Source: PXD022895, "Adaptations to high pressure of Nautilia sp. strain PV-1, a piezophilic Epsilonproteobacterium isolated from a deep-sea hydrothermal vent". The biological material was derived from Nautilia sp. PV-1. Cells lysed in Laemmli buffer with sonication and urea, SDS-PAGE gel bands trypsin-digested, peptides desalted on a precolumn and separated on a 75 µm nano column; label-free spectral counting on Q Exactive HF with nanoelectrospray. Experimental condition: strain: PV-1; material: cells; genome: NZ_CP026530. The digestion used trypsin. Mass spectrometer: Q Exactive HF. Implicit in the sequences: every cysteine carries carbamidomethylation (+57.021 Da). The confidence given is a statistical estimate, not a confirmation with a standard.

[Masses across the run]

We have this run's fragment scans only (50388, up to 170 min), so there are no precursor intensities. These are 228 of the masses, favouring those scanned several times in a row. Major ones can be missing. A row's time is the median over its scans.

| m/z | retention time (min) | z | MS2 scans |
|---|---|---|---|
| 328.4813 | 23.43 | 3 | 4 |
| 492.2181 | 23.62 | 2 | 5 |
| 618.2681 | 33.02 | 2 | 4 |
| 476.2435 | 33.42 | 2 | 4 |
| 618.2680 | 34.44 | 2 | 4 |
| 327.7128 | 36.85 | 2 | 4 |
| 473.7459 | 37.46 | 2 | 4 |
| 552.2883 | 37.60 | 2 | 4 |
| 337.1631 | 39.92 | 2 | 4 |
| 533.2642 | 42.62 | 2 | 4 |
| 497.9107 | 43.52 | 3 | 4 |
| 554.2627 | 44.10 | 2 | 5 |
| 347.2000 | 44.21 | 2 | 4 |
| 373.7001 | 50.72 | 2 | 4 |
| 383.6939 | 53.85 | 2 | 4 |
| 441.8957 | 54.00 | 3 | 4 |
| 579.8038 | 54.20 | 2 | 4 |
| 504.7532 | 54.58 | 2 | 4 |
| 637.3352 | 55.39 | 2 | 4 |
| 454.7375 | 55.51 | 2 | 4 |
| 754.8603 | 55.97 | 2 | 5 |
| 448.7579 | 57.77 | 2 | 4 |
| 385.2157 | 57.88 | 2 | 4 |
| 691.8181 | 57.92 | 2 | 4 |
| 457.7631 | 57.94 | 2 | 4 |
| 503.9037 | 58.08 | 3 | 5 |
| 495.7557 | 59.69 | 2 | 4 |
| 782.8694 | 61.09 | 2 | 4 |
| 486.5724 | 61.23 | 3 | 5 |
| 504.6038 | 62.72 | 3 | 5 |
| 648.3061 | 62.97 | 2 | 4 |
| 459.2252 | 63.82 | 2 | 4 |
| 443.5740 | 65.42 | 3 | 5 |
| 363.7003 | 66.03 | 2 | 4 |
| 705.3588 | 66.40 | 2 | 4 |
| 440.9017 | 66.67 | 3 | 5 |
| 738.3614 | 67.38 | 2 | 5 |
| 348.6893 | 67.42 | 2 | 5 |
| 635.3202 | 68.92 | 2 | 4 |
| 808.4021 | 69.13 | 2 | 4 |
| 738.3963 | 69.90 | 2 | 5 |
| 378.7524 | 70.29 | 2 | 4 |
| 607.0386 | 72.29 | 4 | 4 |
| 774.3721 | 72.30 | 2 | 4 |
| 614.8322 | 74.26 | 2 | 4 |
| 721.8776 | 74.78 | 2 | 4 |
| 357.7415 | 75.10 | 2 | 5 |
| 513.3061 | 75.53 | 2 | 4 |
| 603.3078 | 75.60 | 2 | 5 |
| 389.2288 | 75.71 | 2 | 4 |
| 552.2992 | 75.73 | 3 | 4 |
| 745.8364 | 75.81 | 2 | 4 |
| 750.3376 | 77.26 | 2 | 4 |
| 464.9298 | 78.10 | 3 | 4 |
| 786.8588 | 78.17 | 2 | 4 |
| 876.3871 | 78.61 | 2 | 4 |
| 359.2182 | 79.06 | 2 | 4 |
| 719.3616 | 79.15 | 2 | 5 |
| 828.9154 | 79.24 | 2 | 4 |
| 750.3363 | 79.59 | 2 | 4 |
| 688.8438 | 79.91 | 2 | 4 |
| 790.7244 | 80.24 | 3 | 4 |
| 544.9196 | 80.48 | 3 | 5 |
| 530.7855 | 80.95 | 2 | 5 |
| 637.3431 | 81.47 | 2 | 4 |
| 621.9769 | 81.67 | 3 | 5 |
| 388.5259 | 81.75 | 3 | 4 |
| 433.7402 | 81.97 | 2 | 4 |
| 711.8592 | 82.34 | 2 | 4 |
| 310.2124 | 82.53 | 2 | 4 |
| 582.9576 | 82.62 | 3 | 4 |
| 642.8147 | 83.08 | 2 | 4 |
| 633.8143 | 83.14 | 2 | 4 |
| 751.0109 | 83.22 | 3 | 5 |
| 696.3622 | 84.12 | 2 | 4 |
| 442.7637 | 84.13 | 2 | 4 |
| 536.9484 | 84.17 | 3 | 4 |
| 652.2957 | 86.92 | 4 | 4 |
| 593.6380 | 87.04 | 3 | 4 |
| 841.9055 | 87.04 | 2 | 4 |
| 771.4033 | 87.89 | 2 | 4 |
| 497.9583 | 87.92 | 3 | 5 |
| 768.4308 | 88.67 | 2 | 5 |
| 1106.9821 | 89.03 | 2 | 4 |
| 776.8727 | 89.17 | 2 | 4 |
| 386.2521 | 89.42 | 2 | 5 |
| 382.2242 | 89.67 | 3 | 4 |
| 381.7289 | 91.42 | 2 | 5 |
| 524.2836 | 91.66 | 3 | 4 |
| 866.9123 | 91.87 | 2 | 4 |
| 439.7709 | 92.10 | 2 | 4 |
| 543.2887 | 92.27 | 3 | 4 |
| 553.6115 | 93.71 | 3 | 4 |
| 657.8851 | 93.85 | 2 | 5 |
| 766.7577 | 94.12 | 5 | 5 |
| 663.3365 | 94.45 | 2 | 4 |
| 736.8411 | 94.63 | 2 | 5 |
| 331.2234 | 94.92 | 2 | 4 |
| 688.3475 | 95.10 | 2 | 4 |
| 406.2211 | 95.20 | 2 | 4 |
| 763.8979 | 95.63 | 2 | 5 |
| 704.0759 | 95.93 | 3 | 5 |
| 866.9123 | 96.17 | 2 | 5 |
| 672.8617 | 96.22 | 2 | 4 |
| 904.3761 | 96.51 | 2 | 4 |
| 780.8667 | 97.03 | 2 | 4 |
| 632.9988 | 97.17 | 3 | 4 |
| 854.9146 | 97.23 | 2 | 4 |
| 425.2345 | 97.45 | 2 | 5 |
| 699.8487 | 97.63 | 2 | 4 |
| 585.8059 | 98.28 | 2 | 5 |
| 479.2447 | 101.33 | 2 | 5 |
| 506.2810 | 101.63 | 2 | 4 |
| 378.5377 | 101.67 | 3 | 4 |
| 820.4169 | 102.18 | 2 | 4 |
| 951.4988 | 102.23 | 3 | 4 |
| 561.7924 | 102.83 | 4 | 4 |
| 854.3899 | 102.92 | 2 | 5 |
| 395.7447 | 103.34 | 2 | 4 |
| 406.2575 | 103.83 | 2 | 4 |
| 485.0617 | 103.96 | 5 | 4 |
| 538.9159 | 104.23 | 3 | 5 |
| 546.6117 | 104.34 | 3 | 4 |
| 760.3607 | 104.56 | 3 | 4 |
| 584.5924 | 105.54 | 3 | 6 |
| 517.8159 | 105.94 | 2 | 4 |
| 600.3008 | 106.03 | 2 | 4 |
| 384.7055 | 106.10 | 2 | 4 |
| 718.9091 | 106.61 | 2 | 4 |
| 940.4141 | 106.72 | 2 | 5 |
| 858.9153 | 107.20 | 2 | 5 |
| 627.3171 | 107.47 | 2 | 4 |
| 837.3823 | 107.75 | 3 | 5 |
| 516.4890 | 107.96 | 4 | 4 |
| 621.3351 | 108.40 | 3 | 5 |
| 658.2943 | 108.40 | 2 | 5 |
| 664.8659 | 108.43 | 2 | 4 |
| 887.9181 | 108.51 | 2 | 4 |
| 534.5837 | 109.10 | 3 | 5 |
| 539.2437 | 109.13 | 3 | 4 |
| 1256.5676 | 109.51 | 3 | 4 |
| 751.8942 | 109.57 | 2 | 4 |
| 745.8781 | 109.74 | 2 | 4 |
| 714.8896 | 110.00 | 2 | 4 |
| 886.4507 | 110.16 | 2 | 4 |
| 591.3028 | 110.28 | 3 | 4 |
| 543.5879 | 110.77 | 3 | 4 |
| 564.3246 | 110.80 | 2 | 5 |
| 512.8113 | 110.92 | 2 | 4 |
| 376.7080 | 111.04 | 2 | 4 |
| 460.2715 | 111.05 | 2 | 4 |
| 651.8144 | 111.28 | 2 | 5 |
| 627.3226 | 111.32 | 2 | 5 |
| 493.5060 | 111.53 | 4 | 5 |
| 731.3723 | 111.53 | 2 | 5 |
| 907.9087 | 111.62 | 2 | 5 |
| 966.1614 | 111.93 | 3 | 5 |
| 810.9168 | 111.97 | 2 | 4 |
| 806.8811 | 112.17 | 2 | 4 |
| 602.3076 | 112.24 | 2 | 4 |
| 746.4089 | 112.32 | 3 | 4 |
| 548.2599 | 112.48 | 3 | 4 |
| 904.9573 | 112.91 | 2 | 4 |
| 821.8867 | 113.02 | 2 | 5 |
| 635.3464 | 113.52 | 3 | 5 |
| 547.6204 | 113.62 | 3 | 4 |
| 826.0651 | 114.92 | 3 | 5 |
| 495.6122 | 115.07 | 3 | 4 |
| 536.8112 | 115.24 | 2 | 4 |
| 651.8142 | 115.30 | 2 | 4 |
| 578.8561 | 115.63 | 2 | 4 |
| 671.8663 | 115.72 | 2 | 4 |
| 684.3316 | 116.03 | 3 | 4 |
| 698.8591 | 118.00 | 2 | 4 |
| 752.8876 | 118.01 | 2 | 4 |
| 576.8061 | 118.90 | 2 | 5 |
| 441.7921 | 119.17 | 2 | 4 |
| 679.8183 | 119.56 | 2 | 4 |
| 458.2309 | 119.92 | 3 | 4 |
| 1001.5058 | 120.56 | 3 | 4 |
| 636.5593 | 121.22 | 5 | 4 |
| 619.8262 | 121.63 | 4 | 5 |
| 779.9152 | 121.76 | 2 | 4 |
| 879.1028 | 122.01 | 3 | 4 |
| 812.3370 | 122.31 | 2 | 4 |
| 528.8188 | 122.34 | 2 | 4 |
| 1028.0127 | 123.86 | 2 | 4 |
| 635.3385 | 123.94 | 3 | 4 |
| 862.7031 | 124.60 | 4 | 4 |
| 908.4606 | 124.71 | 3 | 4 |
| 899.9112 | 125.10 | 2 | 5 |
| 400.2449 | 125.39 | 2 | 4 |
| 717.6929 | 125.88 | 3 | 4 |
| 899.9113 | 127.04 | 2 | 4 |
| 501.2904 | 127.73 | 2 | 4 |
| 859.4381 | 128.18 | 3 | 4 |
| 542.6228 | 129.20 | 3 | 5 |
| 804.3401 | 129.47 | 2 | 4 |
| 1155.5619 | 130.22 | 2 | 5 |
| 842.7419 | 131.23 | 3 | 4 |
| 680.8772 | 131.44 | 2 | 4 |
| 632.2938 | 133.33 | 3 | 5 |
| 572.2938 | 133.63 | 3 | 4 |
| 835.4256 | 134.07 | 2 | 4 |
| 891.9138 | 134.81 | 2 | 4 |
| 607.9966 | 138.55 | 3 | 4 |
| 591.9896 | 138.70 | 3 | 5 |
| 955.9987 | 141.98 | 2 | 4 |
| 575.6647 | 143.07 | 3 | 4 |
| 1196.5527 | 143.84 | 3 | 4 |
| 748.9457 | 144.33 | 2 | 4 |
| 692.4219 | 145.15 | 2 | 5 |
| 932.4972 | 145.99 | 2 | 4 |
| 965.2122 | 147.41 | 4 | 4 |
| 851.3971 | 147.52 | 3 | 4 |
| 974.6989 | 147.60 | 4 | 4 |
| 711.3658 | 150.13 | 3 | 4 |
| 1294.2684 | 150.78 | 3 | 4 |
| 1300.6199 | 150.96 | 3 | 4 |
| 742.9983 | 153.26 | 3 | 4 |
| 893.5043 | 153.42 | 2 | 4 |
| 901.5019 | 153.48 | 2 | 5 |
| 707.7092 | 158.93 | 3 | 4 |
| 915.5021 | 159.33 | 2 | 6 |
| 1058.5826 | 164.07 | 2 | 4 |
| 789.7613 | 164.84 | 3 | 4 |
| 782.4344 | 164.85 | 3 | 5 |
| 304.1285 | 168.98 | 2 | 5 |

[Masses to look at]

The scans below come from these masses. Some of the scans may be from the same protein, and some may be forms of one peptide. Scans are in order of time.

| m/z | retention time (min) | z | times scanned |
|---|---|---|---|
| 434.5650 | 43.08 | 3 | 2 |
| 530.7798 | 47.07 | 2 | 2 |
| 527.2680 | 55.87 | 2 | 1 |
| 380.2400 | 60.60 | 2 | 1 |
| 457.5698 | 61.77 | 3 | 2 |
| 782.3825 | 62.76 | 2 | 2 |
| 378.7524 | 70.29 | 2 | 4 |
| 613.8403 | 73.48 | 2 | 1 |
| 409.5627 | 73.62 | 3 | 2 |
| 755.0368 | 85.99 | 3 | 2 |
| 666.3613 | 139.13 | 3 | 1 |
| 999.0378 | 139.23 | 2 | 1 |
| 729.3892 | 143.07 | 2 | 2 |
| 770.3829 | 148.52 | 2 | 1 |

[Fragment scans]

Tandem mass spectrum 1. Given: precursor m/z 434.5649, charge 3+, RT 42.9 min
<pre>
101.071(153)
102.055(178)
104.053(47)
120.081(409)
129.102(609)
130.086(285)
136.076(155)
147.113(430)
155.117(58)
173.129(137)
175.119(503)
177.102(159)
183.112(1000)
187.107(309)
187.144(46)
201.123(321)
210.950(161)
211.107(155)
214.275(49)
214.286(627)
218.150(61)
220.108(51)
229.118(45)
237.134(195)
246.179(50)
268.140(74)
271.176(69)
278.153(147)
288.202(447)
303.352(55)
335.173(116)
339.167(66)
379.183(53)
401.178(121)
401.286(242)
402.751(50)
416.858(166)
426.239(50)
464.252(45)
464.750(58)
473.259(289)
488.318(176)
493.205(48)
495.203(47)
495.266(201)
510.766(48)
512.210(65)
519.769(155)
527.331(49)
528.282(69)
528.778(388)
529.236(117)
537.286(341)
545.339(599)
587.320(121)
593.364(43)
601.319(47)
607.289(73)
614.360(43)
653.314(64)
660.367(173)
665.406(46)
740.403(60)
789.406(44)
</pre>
Peptide: none found

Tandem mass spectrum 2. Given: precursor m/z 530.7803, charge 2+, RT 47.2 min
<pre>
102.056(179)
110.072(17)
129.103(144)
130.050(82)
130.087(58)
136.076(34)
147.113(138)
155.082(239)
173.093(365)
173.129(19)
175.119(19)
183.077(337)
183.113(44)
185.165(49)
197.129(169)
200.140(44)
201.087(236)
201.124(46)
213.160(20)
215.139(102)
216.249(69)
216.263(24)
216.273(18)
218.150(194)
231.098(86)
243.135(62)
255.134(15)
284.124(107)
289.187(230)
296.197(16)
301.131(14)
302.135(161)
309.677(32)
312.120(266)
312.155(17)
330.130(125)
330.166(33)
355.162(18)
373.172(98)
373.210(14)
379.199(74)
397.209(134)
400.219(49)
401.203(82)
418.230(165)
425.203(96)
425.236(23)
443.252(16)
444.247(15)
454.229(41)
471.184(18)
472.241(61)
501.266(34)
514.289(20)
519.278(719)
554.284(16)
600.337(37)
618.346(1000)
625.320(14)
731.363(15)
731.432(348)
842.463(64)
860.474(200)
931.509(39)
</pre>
Peptide: EAEIVTQ[+0.9840]AAK (confident, 99%)
Fragment annotation:
<pre>
102.056(179) a1
110.072(17) n/a
129.103(144) y1-H2O
130.050(82) n/a
130.087(58) y1-NH3
136.076(34) n/a
147.113(138) y1
155.082(239) n/a
173.093(365) a2
173.129(19) n/a
175.119(19) n/a
183.077(337) b2-H2O
183.113(44) n/a
185.165(49) int. IV-CO
197.129(169) n/a
200.140(44) y2-H2O
201.087(236) b2
201.124(46) y2-NH3
213.160(20) int. IV
215.139(102) int. EI-CO
216.249(69) n/a
216.263(24) n/a
216.273(18) n/a
218.150(194) y2
231.098(86) int. TQ[+0.9840]
243.135(62) int. EI
255.134(15) n/a
284.124(107) n/a
289.187(230) y3
296.197(16) n/a
301.131(14) n/a
302.135(161) a3
309.677(32) y6++
312.120(266) b3-H2O
312.155(17) int. VTQ[+0.9840]-H2O
330.130(125) b3
330.166(33) int. VTQ[+0.9840]
355.162(18) n/a
373.172(98) int. TQ[+0.9840]AA
373.210(14) n/a
379.199(74) n/a
397.209(134) n/a
400.219(49) y4-H2O
401.203(82) y4-NH3
418.230(165) y4
425.203(96) b4-H2O
425.236(23) n/a
443.252(16) int. EIVT
444.247(15) n/a
454.229(41) n/a
471.184(18) n/a
472.241(61) n/a
501.266(34) y5-H2O
514.289(20) n/a
519.278(719) y5
554.284(16) n/a
600.337(37) y6-H2O
618.346(1000) y6
625.320(14) b6-H2O
731.363(15) n/a
731.432(348) y7
842.463(64) y8-H2O
860.474(200) y8
931.509(39) y9
</pre>

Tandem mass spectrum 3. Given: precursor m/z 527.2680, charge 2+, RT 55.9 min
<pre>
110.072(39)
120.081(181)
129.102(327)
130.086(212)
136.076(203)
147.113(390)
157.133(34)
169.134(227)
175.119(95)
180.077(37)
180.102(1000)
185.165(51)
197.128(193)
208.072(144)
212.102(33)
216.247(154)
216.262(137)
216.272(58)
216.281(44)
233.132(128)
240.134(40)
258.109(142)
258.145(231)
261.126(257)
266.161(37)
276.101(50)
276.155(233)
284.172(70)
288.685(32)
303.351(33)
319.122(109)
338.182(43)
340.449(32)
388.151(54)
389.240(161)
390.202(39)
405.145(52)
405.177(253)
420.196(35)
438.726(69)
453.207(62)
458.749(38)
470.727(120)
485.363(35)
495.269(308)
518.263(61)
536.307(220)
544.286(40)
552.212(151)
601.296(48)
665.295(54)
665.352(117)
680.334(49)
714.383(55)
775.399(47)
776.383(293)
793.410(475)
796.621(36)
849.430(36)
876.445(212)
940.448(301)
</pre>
Peptide: IM[+15.9949]QEFIEK (confident, 99%)
Fragment annotation:
<pre>
110.072(39) n/a
120.081(181) F immonium
129.102(327) y1-H2O
130.086(212) y1-NH3
136.076(203) n/a
147.113(390) y1
157.133(34) n/a
169.134(227) n/a
175.119(95) n/a
180.077(37) n/a
180.102(1000) n/a
185.165(51) n/a
197.128(193) b2-CH4SO
208.072(144) n/a
212.102(33) n/a
216.247(154) n/a
216.262(137) n/a
216.272(58) n/a
216.281(44) n/a
233.132(128) a2
240.134(40) n/a
258.109(142) int. QE
258.145(231) y2-H2O
261.126(257) b2
266.161(37) n/a
276.101(50) int. M[+15.9949]Q
276.155(233) y2
284.172(70) n/a
288.685(32) n/a
303.351(33) n/a
319.122(109) n/a
338.182(43) n/a
340.449(32) n/a
388.151(54) n/a
389.240(161) y3
390.202(39) int. EFI
405.145(52) int. M[+15.9949]QE
405.177(253) int. QEF
420.196(35) n/a
438.726(69) y7-CH4SO++
453.207(62) n/a
458.749(38) n/a
470.727(120) y7++
485.363(35) n/a
495.269(308) prec-CH4SO++
518.263(61) prec-H2O++
536.307(220) y4
544.286(40) n/a
552.212(151) int. M[+15.9949]QEF
601.296(48) b5-CH4SO
665.295(54) b5
665.352(117) y5
680.334(49) n/a
714.383(55) b6-CH4SO
775.399(47) y6-H2O
776.383(293) y6-NH3
793.410(475) y6
796.621(36) n/a
849.430(36) n/a
876.445(212) y7-CH4SO
940.448(301) y7
</pre>

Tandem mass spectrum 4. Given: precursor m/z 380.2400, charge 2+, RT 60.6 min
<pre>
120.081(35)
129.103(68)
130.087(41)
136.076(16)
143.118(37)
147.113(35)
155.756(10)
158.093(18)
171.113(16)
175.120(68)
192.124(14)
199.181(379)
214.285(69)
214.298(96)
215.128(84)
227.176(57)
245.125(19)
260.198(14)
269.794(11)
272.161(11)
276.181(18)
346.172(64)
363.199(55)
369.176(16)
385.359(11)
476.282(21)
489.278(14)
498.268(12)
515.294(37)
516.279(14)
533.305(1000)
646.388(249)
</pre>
Peptide: IIGLTSR (confident, 99%)
Fragment annotation:
<pre>
120.081(35) n/a
129.103(68) n/a
130.087(41) n/a
136.076(16) n/a
143.118(37) int. IG-CO
147.113(35) n/a
155.756(10) n/a
158.093(18) y1-NH3
171.113(16) int. IG
175.120(68) y1
192.124(14) n/a
199.181(379) a2
214.285(69) n/a
214.298(96) n/a
215.128(84) n/a
227.176(57) b2
245.125(19) y2-NH3
260.198(14) n/a
269.794(11) n/a
272.161(11) int. GLT
276.181(18) n/a
346.172(64) y3-NH3
363.199(55) y3
369.176(16) n/a
385.359(11) n/a
476.282(21) y4
489.278(14) n/a
498.268(12) n/a
515.294(37) y5-H2O
516.279(14) y5-NH3
533.305(1000) y5
646.388(249) y6
</pre>

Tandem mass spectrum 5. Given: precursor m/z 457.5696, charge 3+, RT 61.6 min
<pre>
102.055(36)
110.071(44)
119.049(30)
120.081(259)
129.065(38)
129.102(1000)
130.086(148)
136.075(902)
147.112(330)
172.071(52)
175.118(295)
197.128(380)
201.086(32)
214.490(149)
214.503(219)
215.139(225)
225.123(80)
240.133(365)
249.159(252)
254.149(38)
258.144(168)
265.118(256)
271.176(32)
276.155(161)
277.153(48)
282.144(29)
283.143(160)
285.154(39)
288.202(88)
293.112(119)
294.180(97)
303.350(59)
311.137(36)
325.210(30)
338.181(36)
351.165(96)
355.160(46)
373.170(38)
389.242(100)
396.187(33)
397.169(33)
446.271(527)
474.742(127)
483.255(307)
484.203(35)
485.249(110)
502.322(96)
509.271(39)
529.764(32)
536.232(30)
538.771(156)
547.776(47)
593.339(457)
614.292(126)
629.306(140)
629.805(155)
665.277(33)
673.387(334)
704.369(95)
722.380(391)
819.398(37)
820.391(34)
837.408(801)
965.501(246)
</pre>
Peptide: IYEKDEFGTIR (confident, 99%)
Fragment annotation:
<pre>
102.055(36) E immonium
110.071(44) n/a
119.049(30) n/a
120.081(259) F immonium
129.065(38) n/a
129.102(1000) n/a
130.086(148) n/a
136.075(902) Y immonium
147.112(330) n/a
172.071(52) n/a
175.118(295) y1
197.128(380) int. TI-H2O
201.086(32) n/a
214.490(149) n/a
214.503(219) n/a
215.139(225) int. TI
225.123(80) n/a
240.133(365) int. EK-H2O
249.159(252) a2
254.149(38) n/a
258.144(168) int. EK
265.118(256) int. YE-CO
271.176(32) y2-NH3
276.155(161) n/a
277.153(48) b2
282.144(29) n/a
283.143(160) n/a
285.154(39) n/a
288.202(88) y2
293.112(119) int. YE
294.180(97) n/a
303.350(59) n/a
311.137(36) n/a
325.210(30) n/a
338.181(36) n/a
351.165(96) n/a
355.160(46) int. EKD-H2O
373.170(38) int. EKD
389.242(100) n/a
396.187(33) n/a
397.169(33) n/a
446.271(527) y4
474.742(127) y8-NH3++
483.255(307) y8++
484.203(35) n/a
485.249(110) n/a
502.322(96) n/a
509.271(39) n/a
529.764(32) n/a
536.232(30) int. YEKD
538.771(156) y9-H2O++
547.776(47) y9++
593.339(457) y5
614.292(126) n/a
629.306(140) y10++
629.805(155) y10++ 13C
665.277(33) n/a
673.387(334) n/a
704.369(95) y6-H2O
722.380(391) y6
819.398(37) y7-H2O
820.391(34) n/a
837.408(801) y7
965.501(246) y8
</pre>

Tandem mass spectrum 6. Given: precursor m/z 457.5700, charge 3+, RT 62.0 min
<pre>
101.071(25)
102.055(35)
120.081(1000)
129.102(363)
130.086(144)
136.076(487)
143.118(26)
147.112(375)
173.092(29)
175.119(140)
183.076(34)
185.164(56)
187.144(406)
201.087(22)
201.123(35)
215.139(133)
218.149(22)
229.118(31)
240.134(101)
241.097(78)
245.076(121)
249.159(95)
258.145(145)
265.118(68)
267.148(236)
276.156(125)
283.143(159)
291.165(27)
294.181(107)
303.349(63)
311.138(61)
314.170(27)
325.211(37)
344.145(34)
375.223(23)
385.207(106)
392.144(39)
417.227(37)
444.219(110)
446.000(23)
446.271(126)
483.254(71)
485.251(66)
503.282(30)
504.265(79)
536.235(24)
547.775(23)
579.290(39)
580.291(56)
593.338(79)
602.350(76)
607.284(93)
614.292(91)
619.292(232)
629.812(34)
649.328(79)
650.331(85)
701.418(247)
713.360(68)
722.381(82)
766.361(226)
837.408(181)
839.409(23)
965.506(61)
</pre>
The same precursor as scan 5 and at about the same time. The peaks in common include scan 5's y1, y4, y5, y6, y7, y8, y8++ and y9++.
Peptide: IYEKDEFGTIR (confident, 99%)
Fragment annotation:
<pre>
101.071(25) n/a
102.055(35) E immonium
120.081(1000) F immonium
129.102(363) n/a
130.086(144) n/a
136.076(487) Y immonium
143.118(26) n/a
147.112(375) n/a
173.092(29) n/a
175.119(140) y1
183.076(34) n/a
185.164(56) n/a
187.144(406) n/a
201.087(22) n/a
201.123(35) n/a
215.139(133) n/a
218.149(22) n/a
229.118(31) n/a
240.134(101) n/a
241.097(78) n/a
245.076(121) n/a
249.159(95) a2
258.145(145) n/a
265.118(68) n/a
267.148(236) n/a
276.156(125) n/a
283.143(159) n/a
291.165(27) n/a
294.181(107) n/a
303.349(63) n/a
311.138(61) n/a
314.170(27) n/a
325.211(37) n/a
344.145(34) n/a
375.223(23) n/a
385.207(106) n/a
392.144(39) int. DEF
417.227(37) n/a
444.219(110) n/a
446.000(23) n/a
446.271(126) y4
483.254(71) y8++
485.251(66) n/a
503.282(30) n/a
504.265(79) n/a
536.235(24) int. YEKD
547.775(23) y9++
579.290(39) n/a
580.291(56) n/a
593.338(79) y5
602.350(76) n/a
607.284(93) n/a
614.292(91) n/a
619.292(232) n/a
629.812(34) n/a
649.328(79) n/a
650.331(85) n/a
701.418(247) n/a
713.360(68) n/a
722.381(82) y6
766.361(226) n/a
837.408(181) y7
839.409(23) n/a
965.506(61) y8
</pre>

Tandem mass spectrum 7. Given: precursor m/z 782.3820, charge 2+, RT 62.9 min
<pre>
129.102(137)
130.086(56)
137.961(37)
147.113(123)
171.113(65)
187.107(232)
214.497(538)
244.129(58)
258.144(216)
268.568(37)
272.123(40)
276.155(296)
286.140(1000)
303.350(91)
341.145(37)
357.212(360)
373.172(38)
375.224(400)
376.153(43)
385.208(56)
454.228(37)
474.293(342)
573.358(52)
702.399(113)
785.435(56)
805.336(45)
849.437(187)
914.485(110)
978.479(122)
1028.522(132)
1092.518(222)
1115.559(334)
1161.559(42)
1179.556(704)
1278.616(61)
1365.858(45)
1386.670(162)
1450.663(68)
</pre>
Peptide: IGDVSTEMEEVVQK (fairly confident, 90%)
Fragment annotation:
<pre>
129.102(137) y1-H2O
130.086(56) y1-NH3
137.961(37) n/a
147.113(123) y1
171.113(65) b2
187.107(232) int. VS
214.497(538) n/a
244.129(58) n/a
258.144(216) a3
268.568(37) n/a
272.123(40) int. GDV
276.155(296) n/a
286.140(1000) b3
303.350(91) n/a
341.145(37) n/a
357.212(360) y3-NH3
373.172(38) n/a
375.224(400) n/a
376.153(43) n/a
385.208(56) b4
454.228(37) b5-H2O
474.293(342) n/a
573.358(52) n/a
702.399(113) n/a
785.435(56) n/a
805.336(45) n/a
849.437(187) n/a
914.485(110) n/a
978.479(122) n/a
1028.522(132) n/a
1092.518(222) y9
1115.559(334) n/a
1161.559(42) n/a
1179.556(704) y10
1278.616(61) y11
1365.858(45) n/a
1386.670(162) n/a
1450.663(68) y13
</pre>

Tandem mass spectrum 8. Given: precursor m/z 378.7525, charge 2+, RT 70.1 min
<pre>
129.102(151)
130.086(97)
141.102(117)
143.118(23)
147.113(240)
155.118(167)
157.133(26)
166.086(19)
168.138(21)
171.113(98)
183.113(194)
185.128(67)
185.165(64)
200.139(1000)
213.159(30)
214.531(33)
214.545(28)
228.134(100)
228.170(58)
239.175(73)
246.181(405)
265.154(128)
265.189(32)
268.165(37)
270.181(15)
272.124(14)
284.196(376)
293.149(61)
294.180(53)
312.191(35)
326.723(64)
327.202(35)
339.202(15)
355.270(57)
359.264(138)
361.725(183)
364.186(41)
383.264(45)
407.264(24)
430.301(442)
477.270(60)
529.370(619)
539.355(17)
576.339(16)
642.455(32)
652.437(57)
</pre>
Peptide: NIVAIVK (confident, 99%)
Fragment annotation:
<pre>
129.102(151) y1-H2O
130.086(97) y1-NH3
141.102(117) n/a
143.118(23) int. VA-CO
147.113(240) y1
155.118(167) n/a
157.133(26) int. AI-CO
166.086(19) n/a
168.138(21) n/a
171.113(98) int. VA
183.113(194) n/a
185.128(67) int. AI
185.165(64) int. IV-CO
200.139(1000) a2
213.159(30) int. IV
214.531(33) n/a
214.545(28) n/a
228.134(100) b2
228.170(58) y2-H2O
239.175(73) n/a
246.181(405) y2
265.154(128) n/a
265.189(32) y5++
268.165(37) n/a
270.181(15) n/a
272.124(14) n/a
284.196(376) int. IVA
293.149(61) n/a
294.180(53) n/a
312.191(35) n/a
326.723(64) n/a
327.202(35) b3
339.202(15) n/a
355.270(57) n/a
359.264(138) y3
361.725(183) n/a
364.186(41) n/a
383.264(45) int. VAIV
407.264(24) n/a
430.301(442) y4
477.270(60) n/a
529.370(619) y5
539.355(17) n/a
576.339(16) n/a
642.455(32) y6
652.437(57) n/a
</pre>

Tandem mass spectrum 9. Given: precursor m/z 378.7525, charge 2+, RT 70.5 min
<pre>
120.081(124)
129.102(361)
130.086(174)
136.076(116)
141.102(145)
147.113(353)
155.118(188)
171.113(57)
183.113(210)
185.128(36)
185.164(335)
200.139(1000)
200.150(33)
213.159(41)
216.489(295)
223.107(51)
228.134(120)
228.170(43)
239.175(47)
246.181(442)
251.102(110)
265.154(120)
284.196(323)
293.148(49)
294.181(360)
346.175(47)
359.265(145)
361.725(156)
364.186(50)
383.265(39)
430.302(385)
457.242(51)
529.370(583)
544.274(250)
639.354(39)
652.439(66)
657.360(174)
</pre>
Same precursor as scan 8 and at about the same time. The peaks in common include that scan's b2, y1, y2, y3, y4 and y5.
Peptide: NIVAIVK (confident, 98%)
Fragment annotation:
<pre>
120.081(124) n/a
129.102(361) y1-H2O
130.086(174) y1-NH3
136.076(116) n/a
141.102(145) n/a
147.113(353) y1
155.118(188) n/a
171.113(57) int. VA
183.113(210) n/a
185.128(36) int. AI
185.164(335) int. IV-CO
200.139(1000) a2
200.150(33) n/a
213.159(41) int. IV
216.489(295) n/a
223.107(51) n/a
228.134(120) b2
228.170(43) y2-H2O
239.175(47) n/a
246.181(442) y2
251.102(110) n/a
265.154(120) n/a
284.196(323) int. IVA
293.148(49) n/a
294.181(360) n/a
346.175(47) n/a
359.265(145) y3
361.725(156) n/a
364.186(50) n/a
383.265(39) int. VAIV
430.302(385) y4
457.242(51) n/a
529.370(583) y5
544.274(250) n/a
639.354(39) n/a
652.439(66) n/a
657.360(174) n/a
</pre>

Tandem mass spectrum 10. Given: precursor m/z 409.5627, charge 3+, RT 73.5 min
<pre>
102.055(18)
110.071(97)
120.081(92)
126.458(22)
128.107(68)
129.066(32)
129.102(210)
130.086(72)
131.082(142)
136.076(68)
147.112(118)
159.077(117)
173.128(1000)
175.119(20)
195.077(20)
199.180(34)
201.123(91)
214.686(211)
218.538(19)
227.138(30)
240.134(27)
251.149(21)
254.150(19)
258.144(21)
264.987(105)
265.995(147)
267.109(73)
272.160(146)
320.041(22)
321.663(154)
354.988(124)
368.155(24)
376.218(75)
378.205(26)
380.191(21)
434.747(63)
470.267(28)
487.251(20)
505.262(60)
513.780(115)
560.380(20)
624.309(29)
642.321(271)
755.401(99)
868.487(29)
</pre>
Peptide: SLSALIHETQK (confident, 99%)
Fragment annotation:
<pre>
102.055(18) E immonium
110.071(97) H immonium
120.081(92) n/a
126.458(22) n/a
128.107(68) n/a
129.066(32) n/a
129.102(210) y1-H2O
130.086(72) y1-NH3
131.082(142) int. SA-CO
136.076(68) n/a
147.112(118) y1
159.077(117) int. SA
173.128(1000) a2
175.119(20) n/a
195.077(20) n/a
199.180(34) n/a
201.123(91) b2
214.686(211) n/a
218.538(19) n/a
227.138(30) n/a
240.134(27) n/a
251.149(21) int. IH
254.150(19) int. LSA-H2O
258.144(21) y2-NH3
264.987(105) n/a
265.995(147) n/a
267.109(73) int. HE
272.160(146) int. LSA
320.041(22) n/a
321.663(154) y5++
354.988(124) n/a
368.155(24) int. HET
376.218(75) y3
378.205(26) y6++
380.191(21) int. IHE
434.747(63) y7++
470.267(28) y8++
487.251(20) y4-H2O
505.262(60) y4
513.780(115) y9++
560.380(20) n/a
624.309(29) y5-H2O
642.321(271) y5
755.401(99) y6
868.487(29) y7
</pre>

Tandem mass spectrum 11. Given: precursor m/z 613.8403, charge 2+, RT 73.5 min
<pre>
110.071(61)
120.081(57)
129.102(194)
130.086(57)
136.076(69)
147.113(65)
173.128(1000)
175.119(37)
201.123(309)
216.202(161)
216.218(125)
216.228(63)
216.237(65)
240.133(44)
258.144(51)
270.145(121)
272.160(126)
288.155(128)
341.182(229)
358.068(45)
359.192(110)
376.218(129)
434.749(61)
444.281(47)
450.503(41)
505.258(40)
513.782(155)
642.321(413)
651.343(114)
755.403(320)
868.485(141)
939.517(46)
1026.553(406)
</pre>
The same neutral mass as scan 10, at another charge and at about the same time. The peaks in common include that scan's y1, y3, y4, y5, y6, y7, y7++ and y9++.
Peptide: SLSALIHETQK (confident, 99%)
Fragment annotation:
<pre>
110.071(61) H immonium
120.081(57) n/a
129.102(194) y1-H2O
130.086(57) y1-NH3
136.076(69) n/a
147.113(65) y1
173.128(1000) a2
175.119(37) n/a
201.123(309) b2
216.202(161) n/a
216.218(125) n/a
216.228(63) n/a
216.237(65) n/a
240.133(44) n/a
258.144(51) y2-NH3
270.145(121) b3-H2O
272.160(126) int. LSA
288.155(128) b3
341.182(229) b4-H2O
358.068(45) n/a
359.192(110) b4
376.218(129) y3
434.749(61) y7++
444.281(47) n/a
450.503(41) n/a
505.258(40) y4
513.782(155) y9++
642.321(413) y5
651.343(114) n/a
755.403(320) y6
868.485(141) y7
939.517(46) y8
1026.553(406) y9
</pre>

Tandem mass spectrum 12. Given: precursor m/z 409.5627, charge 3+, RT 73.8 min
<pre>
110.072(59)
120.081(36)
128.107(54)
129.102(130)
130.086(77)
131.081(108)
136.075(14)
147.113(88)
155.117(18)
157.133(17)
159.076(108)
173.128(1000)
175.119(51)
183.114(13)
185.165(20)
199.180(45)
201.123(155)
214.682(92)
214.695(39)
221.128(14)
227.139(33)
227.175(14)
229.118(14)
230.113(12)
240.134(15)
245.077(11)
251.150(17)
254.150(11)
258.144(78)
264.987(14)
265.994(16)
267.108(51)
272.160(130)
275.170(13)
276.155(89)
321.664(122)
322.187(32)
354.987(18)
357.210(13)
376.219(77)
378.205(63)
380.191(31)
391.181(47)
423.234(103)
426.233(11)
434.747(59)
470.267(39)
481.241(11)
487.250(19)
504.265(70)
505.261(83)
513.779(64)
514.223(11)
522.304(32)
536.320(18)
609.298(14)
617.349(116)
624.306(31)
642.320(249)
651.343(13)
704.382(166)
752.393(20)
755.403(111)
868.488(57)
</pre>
The same precursor as scan 10 and at about the same time. Shared peaks include that scan's y5, y5++, y6, y6++, y7, y7++, y8++ and y9++.
Peptide: SLSALIHETQK (confident, 99%)
Fragment annotation:
<pre>
110.072(59) H immonium
120.081(36) n/a
128.107(54) n/a
129.102(130) y1-H2O
130.086(77) y1-NH3
131.081(108) int. SA-CO
136.075(14) n/a
147.113(88) y1
155.117(18) n/a
157.133(17) n/a
159.076(108) int. SA
173.128(1000) a2
175.119(51) n/a
183.114(13) b2-H2O
185.165(20) n/a
199.180(45) int. LI-CO
201.123(155) b2
214.682(92) n/a
214.695(39) n/a
221.128(14) n/a
227.139(33) n/a
227.175(14) int. LI
229.118(14) n/a
230.113(12) int. TQ
240.134(15) n/a
245.077(11) n/a
251.150(17) int. IH
254.150(11) int. LSA-H2O
258.144(78) y2-NH3
264.987(14) n/a
265.994(16) n/a
267.108(51) int. HE
272.160(130) int. LSA
275.170(13) y2
276.155(89) n/a
321.664(122) y5++
322.187(32) n/a
354.987(18) n/a
357.210(13) n/a
376.219(77) y3
378.205(63) y6++
380.191(31) int. IHE
391.181(47) n/a
423.234(103) n/a
426.233(11) b8++
434.747(59) y7++
470.267(39) y8++
481.241(11) int. IHET
487.250(19) y4-H2O
504.265(70) n/a
505.261(83) y4
513.779(64) y9++
514.223(11) n/a
522.304(32) n/a
536.320(18) n/a
609.298(14) n/a
617.349(116) n/a
624.306(31) y5-H2O
642.320(249) y5
651.343(13) n/a
704.382(166) n/a
752.393(20) n/a
755.403(111) y6
868.488(57) y7
</pre>

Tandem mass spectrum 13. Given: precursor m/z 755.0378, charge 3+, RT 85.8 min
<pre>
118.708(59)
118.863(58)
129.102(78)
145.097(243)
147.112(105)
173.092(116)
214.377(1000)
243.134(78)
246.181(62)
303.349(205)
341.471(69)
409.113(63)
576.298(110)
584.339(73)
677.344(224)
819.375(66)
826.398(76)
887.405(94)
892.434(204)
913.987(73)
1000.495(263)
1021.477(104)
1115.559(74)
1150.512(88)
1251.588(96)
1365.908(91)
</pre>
Peptide: TADELKDNLLEESQTSNEVK (confident, 99%)
Fragment annotation:
<pre>
118.708(59) n/a
118.863(58) n/a
129.102(78) y1-H2O
145.097(243) a2
147.112(105) y1
173.092(116) b2
214.377(1000) n/a
243.134(78) int. EL
246.181(62) y2
303.349(205) n/a
341.471(69) n/a
409.113(63) n/a
576.298(110) y5
584.339(73) n/a
677.344(224) y6
819.375(66) n/a
826.398(76) n/a
887.405(94) b8
892.434(204) y8
913.987(73) n/a
1000.495(263) b9
1021.477(104) y9
1115.559(74) n/a
1150.512(88) y10
1251.588(96) n/a
1365.908(91) n/a
</pre>

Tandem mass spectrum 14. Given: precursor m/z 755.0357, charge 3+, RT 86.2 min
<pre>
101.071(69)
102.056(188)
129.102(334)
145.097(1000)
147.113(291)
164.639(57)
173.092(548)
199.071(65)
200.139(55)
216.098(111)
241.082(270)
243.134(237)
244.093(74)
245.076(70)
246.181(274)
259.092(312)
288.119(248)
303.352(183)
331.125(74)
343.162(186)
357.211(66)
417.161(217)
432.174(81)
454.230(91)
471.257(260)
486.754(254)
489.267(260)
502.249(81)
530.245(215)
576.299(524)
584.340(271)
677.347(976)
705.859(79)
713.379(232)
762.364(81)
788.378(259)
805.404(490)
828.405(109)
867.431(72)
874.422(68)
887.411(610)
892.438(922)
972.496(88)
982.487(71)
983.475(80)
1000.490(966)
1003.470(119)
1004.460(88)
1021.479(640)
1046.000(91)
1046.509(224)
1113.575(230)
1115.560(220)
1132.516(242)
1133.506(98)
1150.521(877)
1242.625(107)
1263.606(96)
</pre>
Same precursor as scan 13 and at about the same time. Recurring here: scan 13's b9, y1, y2, y5, y6, y8, y9 and y10.
Peptide: TADELKDNLLEESQTSNEVK (confident, 99%)
Fragment annotation:
<pre>
101.071(69) Q immonium
102.056(188) E immonium
129.102(334) y1-H2O
145.097(1000) a2
147.113(291) y1
164.639(57) n/a
173.092(548) b2
199.071(65) n/a
200.139(55) n/a
216.098(111) int. SQ
241.082(270) int. EE-H2O
243.134(237) int. EL
244.093(74) int. NE
245.076(70) int. DE
246.181(274) y2
259.092(312) int. EE
288.119(248) b3
303.352(183) n/a
331.125(74) int. SNE
343.162(186) int. DNL
357.211(66) y3-H2O
417.161(217) b4
432.174(81) int. TSNE
454.230(91) n/a
471.257(260) y4-H2O
486.754(254) n/a
489.267(260) y4
502.249(81) a5
530.245(215) b5
576.299(524) y5
584.340(271) n/a
677.347(976) y6
705.859(79) n/a
713.379(232) n/a
762.364(81) n/a
788.378(259) y7-NH3
805.404(490) y7
828.405(109) n/a
867.431(72) y15++
874.422(68) y8-H2O
887.411(610) b8
892.438(922) y8
972.496(88) a9
982.487(71) b9-H2O
983.475(80) b9-NH3
1000.490(966) b9
1003.470(119) y9-H2O
1004.460(88) y9-NH3
1021.479(640) y9
1046.000(91) y18++
1046.509(224) y18++ 13C
1113.575(230) b10
1115.560(220) n/a
1132.516(242) y10-H2O
1133.506(98) n/a
1150.521(877) y10
1242.625(107) b11
1263.606(96) y11
</pre>

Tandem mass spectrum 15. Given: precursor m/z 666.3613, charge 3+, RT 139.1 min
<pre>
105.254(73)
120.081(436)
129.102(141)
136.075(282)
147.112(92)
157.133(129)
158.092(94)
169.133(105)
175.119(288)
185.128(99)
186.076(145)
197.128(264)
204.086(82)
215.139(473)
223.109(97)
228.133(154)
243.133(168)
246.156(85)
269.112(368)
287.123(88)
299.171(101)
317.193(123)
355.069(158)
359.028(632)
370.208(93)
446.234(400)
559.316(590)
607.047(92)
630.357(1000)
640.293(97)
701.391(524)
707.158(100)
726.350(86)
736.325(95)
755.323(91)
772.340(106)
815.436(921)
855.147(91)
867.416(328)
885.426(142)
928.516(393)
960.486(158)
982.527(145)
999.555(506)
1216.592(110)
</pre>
Peptide: EIADQTNLLALNAAIEAAR (confident, 99%)
Fragment annotation:
<pre>
105.254(73) n/a
120.081(436) n/a
129.102(141) n/a
136.075(282) n/a
147.112(92) n/a
157.133(129) int. IA-CO
158.092(94) y1-NH3
169.133(105) n/a
175.119(288) y1
185.128(99) int. IA
186.076(145) n/a
197.128(264) n/a
204.086(82) n/a
215.139(473) a2
223.109(97) n/a
228.133(154) int. NL
243.133(168) b2
246.156(85) y2
269.112(368) n/a
287.123(88) n/a
299.171(101) int. ALN
317.193(123) y3
355.069(158) n/a
359.028(632) n/a
370.208(93) int. ALNA
446.234(400) y4
559.316(590) y5
607.047(92) n/a
630.357(1000) y6
640.293(97) b6-H2O
701.391(524) y7
707.158(100) n/a
726.350(86) n/a
736.325(95) n/a
755.323(91) b7-NH3
772.340(106) b7
815.436(921) y8
855.147(91) n/a
867.416(328) b8-H2O
885.426(142) b8
928.516(393) y9
960.486(158) n/a
982.527(145) y10-NH3
999.555(506) y10
1216.592(110) n/a
</pre>

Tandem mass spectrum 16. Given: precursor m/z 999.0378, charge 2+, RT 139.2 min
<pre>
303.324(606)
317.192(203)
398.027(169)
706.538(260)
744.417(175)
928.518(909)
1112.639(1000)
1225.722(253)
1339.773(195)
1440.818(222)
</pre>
Peptide: EIADQTNLLALNAAIEAAR (fairly confident, 90%)
Fragment annotation:
<pre>
303.324(606) n/a
317.192(203) y3
398.027(169) n/a
706.538(260) n/a
744.417(175) n/a
928.518(909) y9
1112.639(1000) y11
1225.722(253) y12
1339.773(195) y13
1440.818(222) y14
</pre>

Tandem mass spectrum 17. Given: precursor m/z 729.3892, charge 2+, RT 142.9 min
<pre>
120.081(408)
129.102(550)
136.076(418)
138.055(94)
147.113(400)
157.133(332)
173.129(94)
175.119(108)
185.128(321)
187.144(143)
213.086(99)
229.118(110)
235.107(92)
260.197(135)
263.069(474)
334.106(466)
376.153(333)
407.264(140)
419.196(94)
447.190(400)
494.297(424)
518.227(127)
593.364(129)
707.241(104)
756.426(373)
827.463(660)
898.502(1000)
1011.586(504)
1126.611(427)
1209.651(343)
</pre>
Peptide: IAM[+15.9949]DLAAYVSFLK (confident, 99%)
Fragment annotation:
<pre>
120.081(408) F immonium
129.102(550) y1-H2O
136.076(418) Y immonium
138.055(94) n/a
147.113(400) y1
157.133(332) a2
173.129(94) n/a
175.119(108) n/a
185.128(321) b2
187.144(143) n/a
213.086(99) n/a
229.118(110) int. DL
235.107(92) int. AY
260.197(135) y2
263.069(474) int. M[+15.9949]D
334.106(466) int. AM[+15.9949]D
376.153(333) int. M[+15.9949]DL
407.264(140) y3
419.196(94) a4
447.190(400) b4
494.297(424) y4
518.227(127) n/a
593.364(129) y5
707.241(104) n/a
756.426(373) y6
827.463(660) y7
898.502(1000) y8
1011.586(504) y9
1126.611(427) y10
1209.651(343) y11-CH4SO
</pre>

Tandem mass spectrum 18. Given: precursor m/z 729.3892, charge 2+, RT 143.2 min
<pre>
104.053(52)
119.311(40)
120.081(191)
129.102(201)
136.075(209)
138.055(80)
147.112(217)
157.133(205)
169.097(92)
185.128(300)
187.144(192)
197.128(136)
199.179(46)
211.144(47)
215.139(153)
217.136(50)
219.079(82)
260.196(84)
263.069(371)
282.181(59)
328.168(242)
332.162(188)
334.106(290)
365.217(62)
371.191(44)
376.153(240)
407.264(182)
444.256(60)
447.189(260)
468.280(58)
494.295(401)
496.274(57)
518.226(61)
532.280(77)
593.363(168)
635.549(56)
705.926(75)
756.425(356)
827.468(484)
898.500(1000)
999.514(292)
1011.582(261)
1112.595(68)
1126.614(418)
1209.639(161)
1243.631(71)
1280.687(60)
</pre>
Same precursor as scan 17 and at about the same time. The peaks in common include that scan's y3, y4, y5, y6, y7, y8, y9 and y10.
Peptide: IAM[+15.9949]DLAAYVSFLK (confident, 99%)
Fragment annotation:
<pre>
104.053(52) M immonium
119.311(40) n/a
120.081(191) F immonium
129.102(201) y1-H2O
136.075(209) Y immonium
138.055(80) n/a
147.112(217) y1
157.133(205) a2
169.097(92) n/a
185.128(300) b2
187.144(192) n/a
197.128(136) n/a
199.179(46) n/a
211.144(47) n/a
215.139(153) n/a
217.136(50) n/a
219.079(82) int. AM[+15.9949]
260.196(84) y2
263.069(371) int. M[+15.9949]D
282.181(59) n/a
328.168(242) n/a
332.162(188) b3
334.106(290) int. AM[+15.9949]D
365.217(62) n/a
371.191(44) int. DLAA
376.153(240) int. M[+15.9949]DL
407.264(182) y3
444.256(60) n/a
447.189(260) b4
468.280(58) n/a
494.295(401) y4
496.274(57) b5-CH4SO
518.226(61) n/a
532.280(77) n/a
593.363(168) y5
635.549(56) n/a
705.926(75) n/a
756.425(356) y6
827.468(484) y7
898.500(1000) y8
999.514(292) n/a
1011.582(261) y9
1112.595(68) n/a
1126.614(418) y10
1209.639(161) y11-CH4SO
1243.631(71) n/a
1280.687(60) y12-CH4SO
</pre>

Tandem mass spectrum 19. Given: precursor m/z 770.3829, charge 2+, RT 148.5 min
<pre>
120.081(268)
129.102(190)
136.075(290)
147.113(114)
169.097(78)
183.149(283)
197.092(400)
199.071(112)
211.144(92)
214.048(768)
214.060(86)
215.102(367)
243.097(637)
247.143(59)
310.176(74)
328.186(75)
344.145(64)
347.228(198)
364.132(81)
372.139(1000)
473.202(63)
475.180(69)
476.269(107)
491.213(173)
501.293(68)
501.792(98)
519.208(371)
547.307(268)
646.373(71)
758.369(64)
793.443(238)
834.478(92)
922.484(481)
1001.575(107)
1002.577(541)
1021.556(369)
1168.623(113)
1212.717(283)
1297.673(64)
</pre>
Peptide: no confident match

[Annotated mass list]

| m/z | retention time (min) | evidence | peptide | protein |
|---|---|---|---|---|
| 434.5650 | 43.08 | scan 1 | unlabelled | - |
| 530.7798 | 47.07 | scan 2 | EAEIVTQ[+0.9840]AAK | Chemotaxis protein (B9L601) |
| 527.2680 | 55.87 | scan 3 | IM[+15.9949]QEFIEK | Chemotaxis protein (B9L601) |
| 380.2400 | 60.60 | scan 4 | IIGLTSR | Chemotaxis protein (B9L601) |
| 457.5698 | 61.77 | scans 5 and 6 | IYEKDEFGTIR | Chemotaxis protein (B9L601) |
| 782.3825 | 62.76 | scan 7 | IGDVSTEMEEVVQK | Chemotaxis protein (B9L601) |
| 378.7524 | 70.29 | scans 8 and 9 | NIVAIVK | Outer membrane lipoprotein (B9L8A0) |
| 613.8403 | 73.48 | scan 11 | SLSALIHETQK | Chemotaxis protein (B9L601) |
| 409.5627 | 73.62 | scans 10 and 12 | SLSALIHETQK | Chemotaxis protein (B9L601) |
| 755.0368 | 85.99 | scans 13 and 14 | TADELKDNLLEESQTSNEVK | Chemotaxis protein (B9L601) |
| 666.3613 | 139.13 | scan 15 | EIADQTNLLALNAAIEAAR | Chemotaxis protein (B9L601) |
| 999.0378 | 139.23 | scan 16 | EIADQTNLLALNAAIEAAR | Chemotaxis protein (B9L601) |
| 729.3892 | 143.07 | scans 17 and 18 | IAM[+15.9949]DLAAYVSFLK | Chemotaxis protein (B9L601) |
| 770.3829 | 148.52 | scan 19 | unlabelled | - |

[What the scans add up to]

- Scans 2, 3, 4, 5, 6, 7, 10, 11, 12, 13, 14, 15, 16, 17 and 18: 9 peptides of Chemotaxis protein (NAMH_1397, B9L601, Nautilia profundicola). These scans cover residues 55-65, 160-166, 173-185, 359-369, 414-443, 500-518, 586-599 and 613-620 of its 661 residues.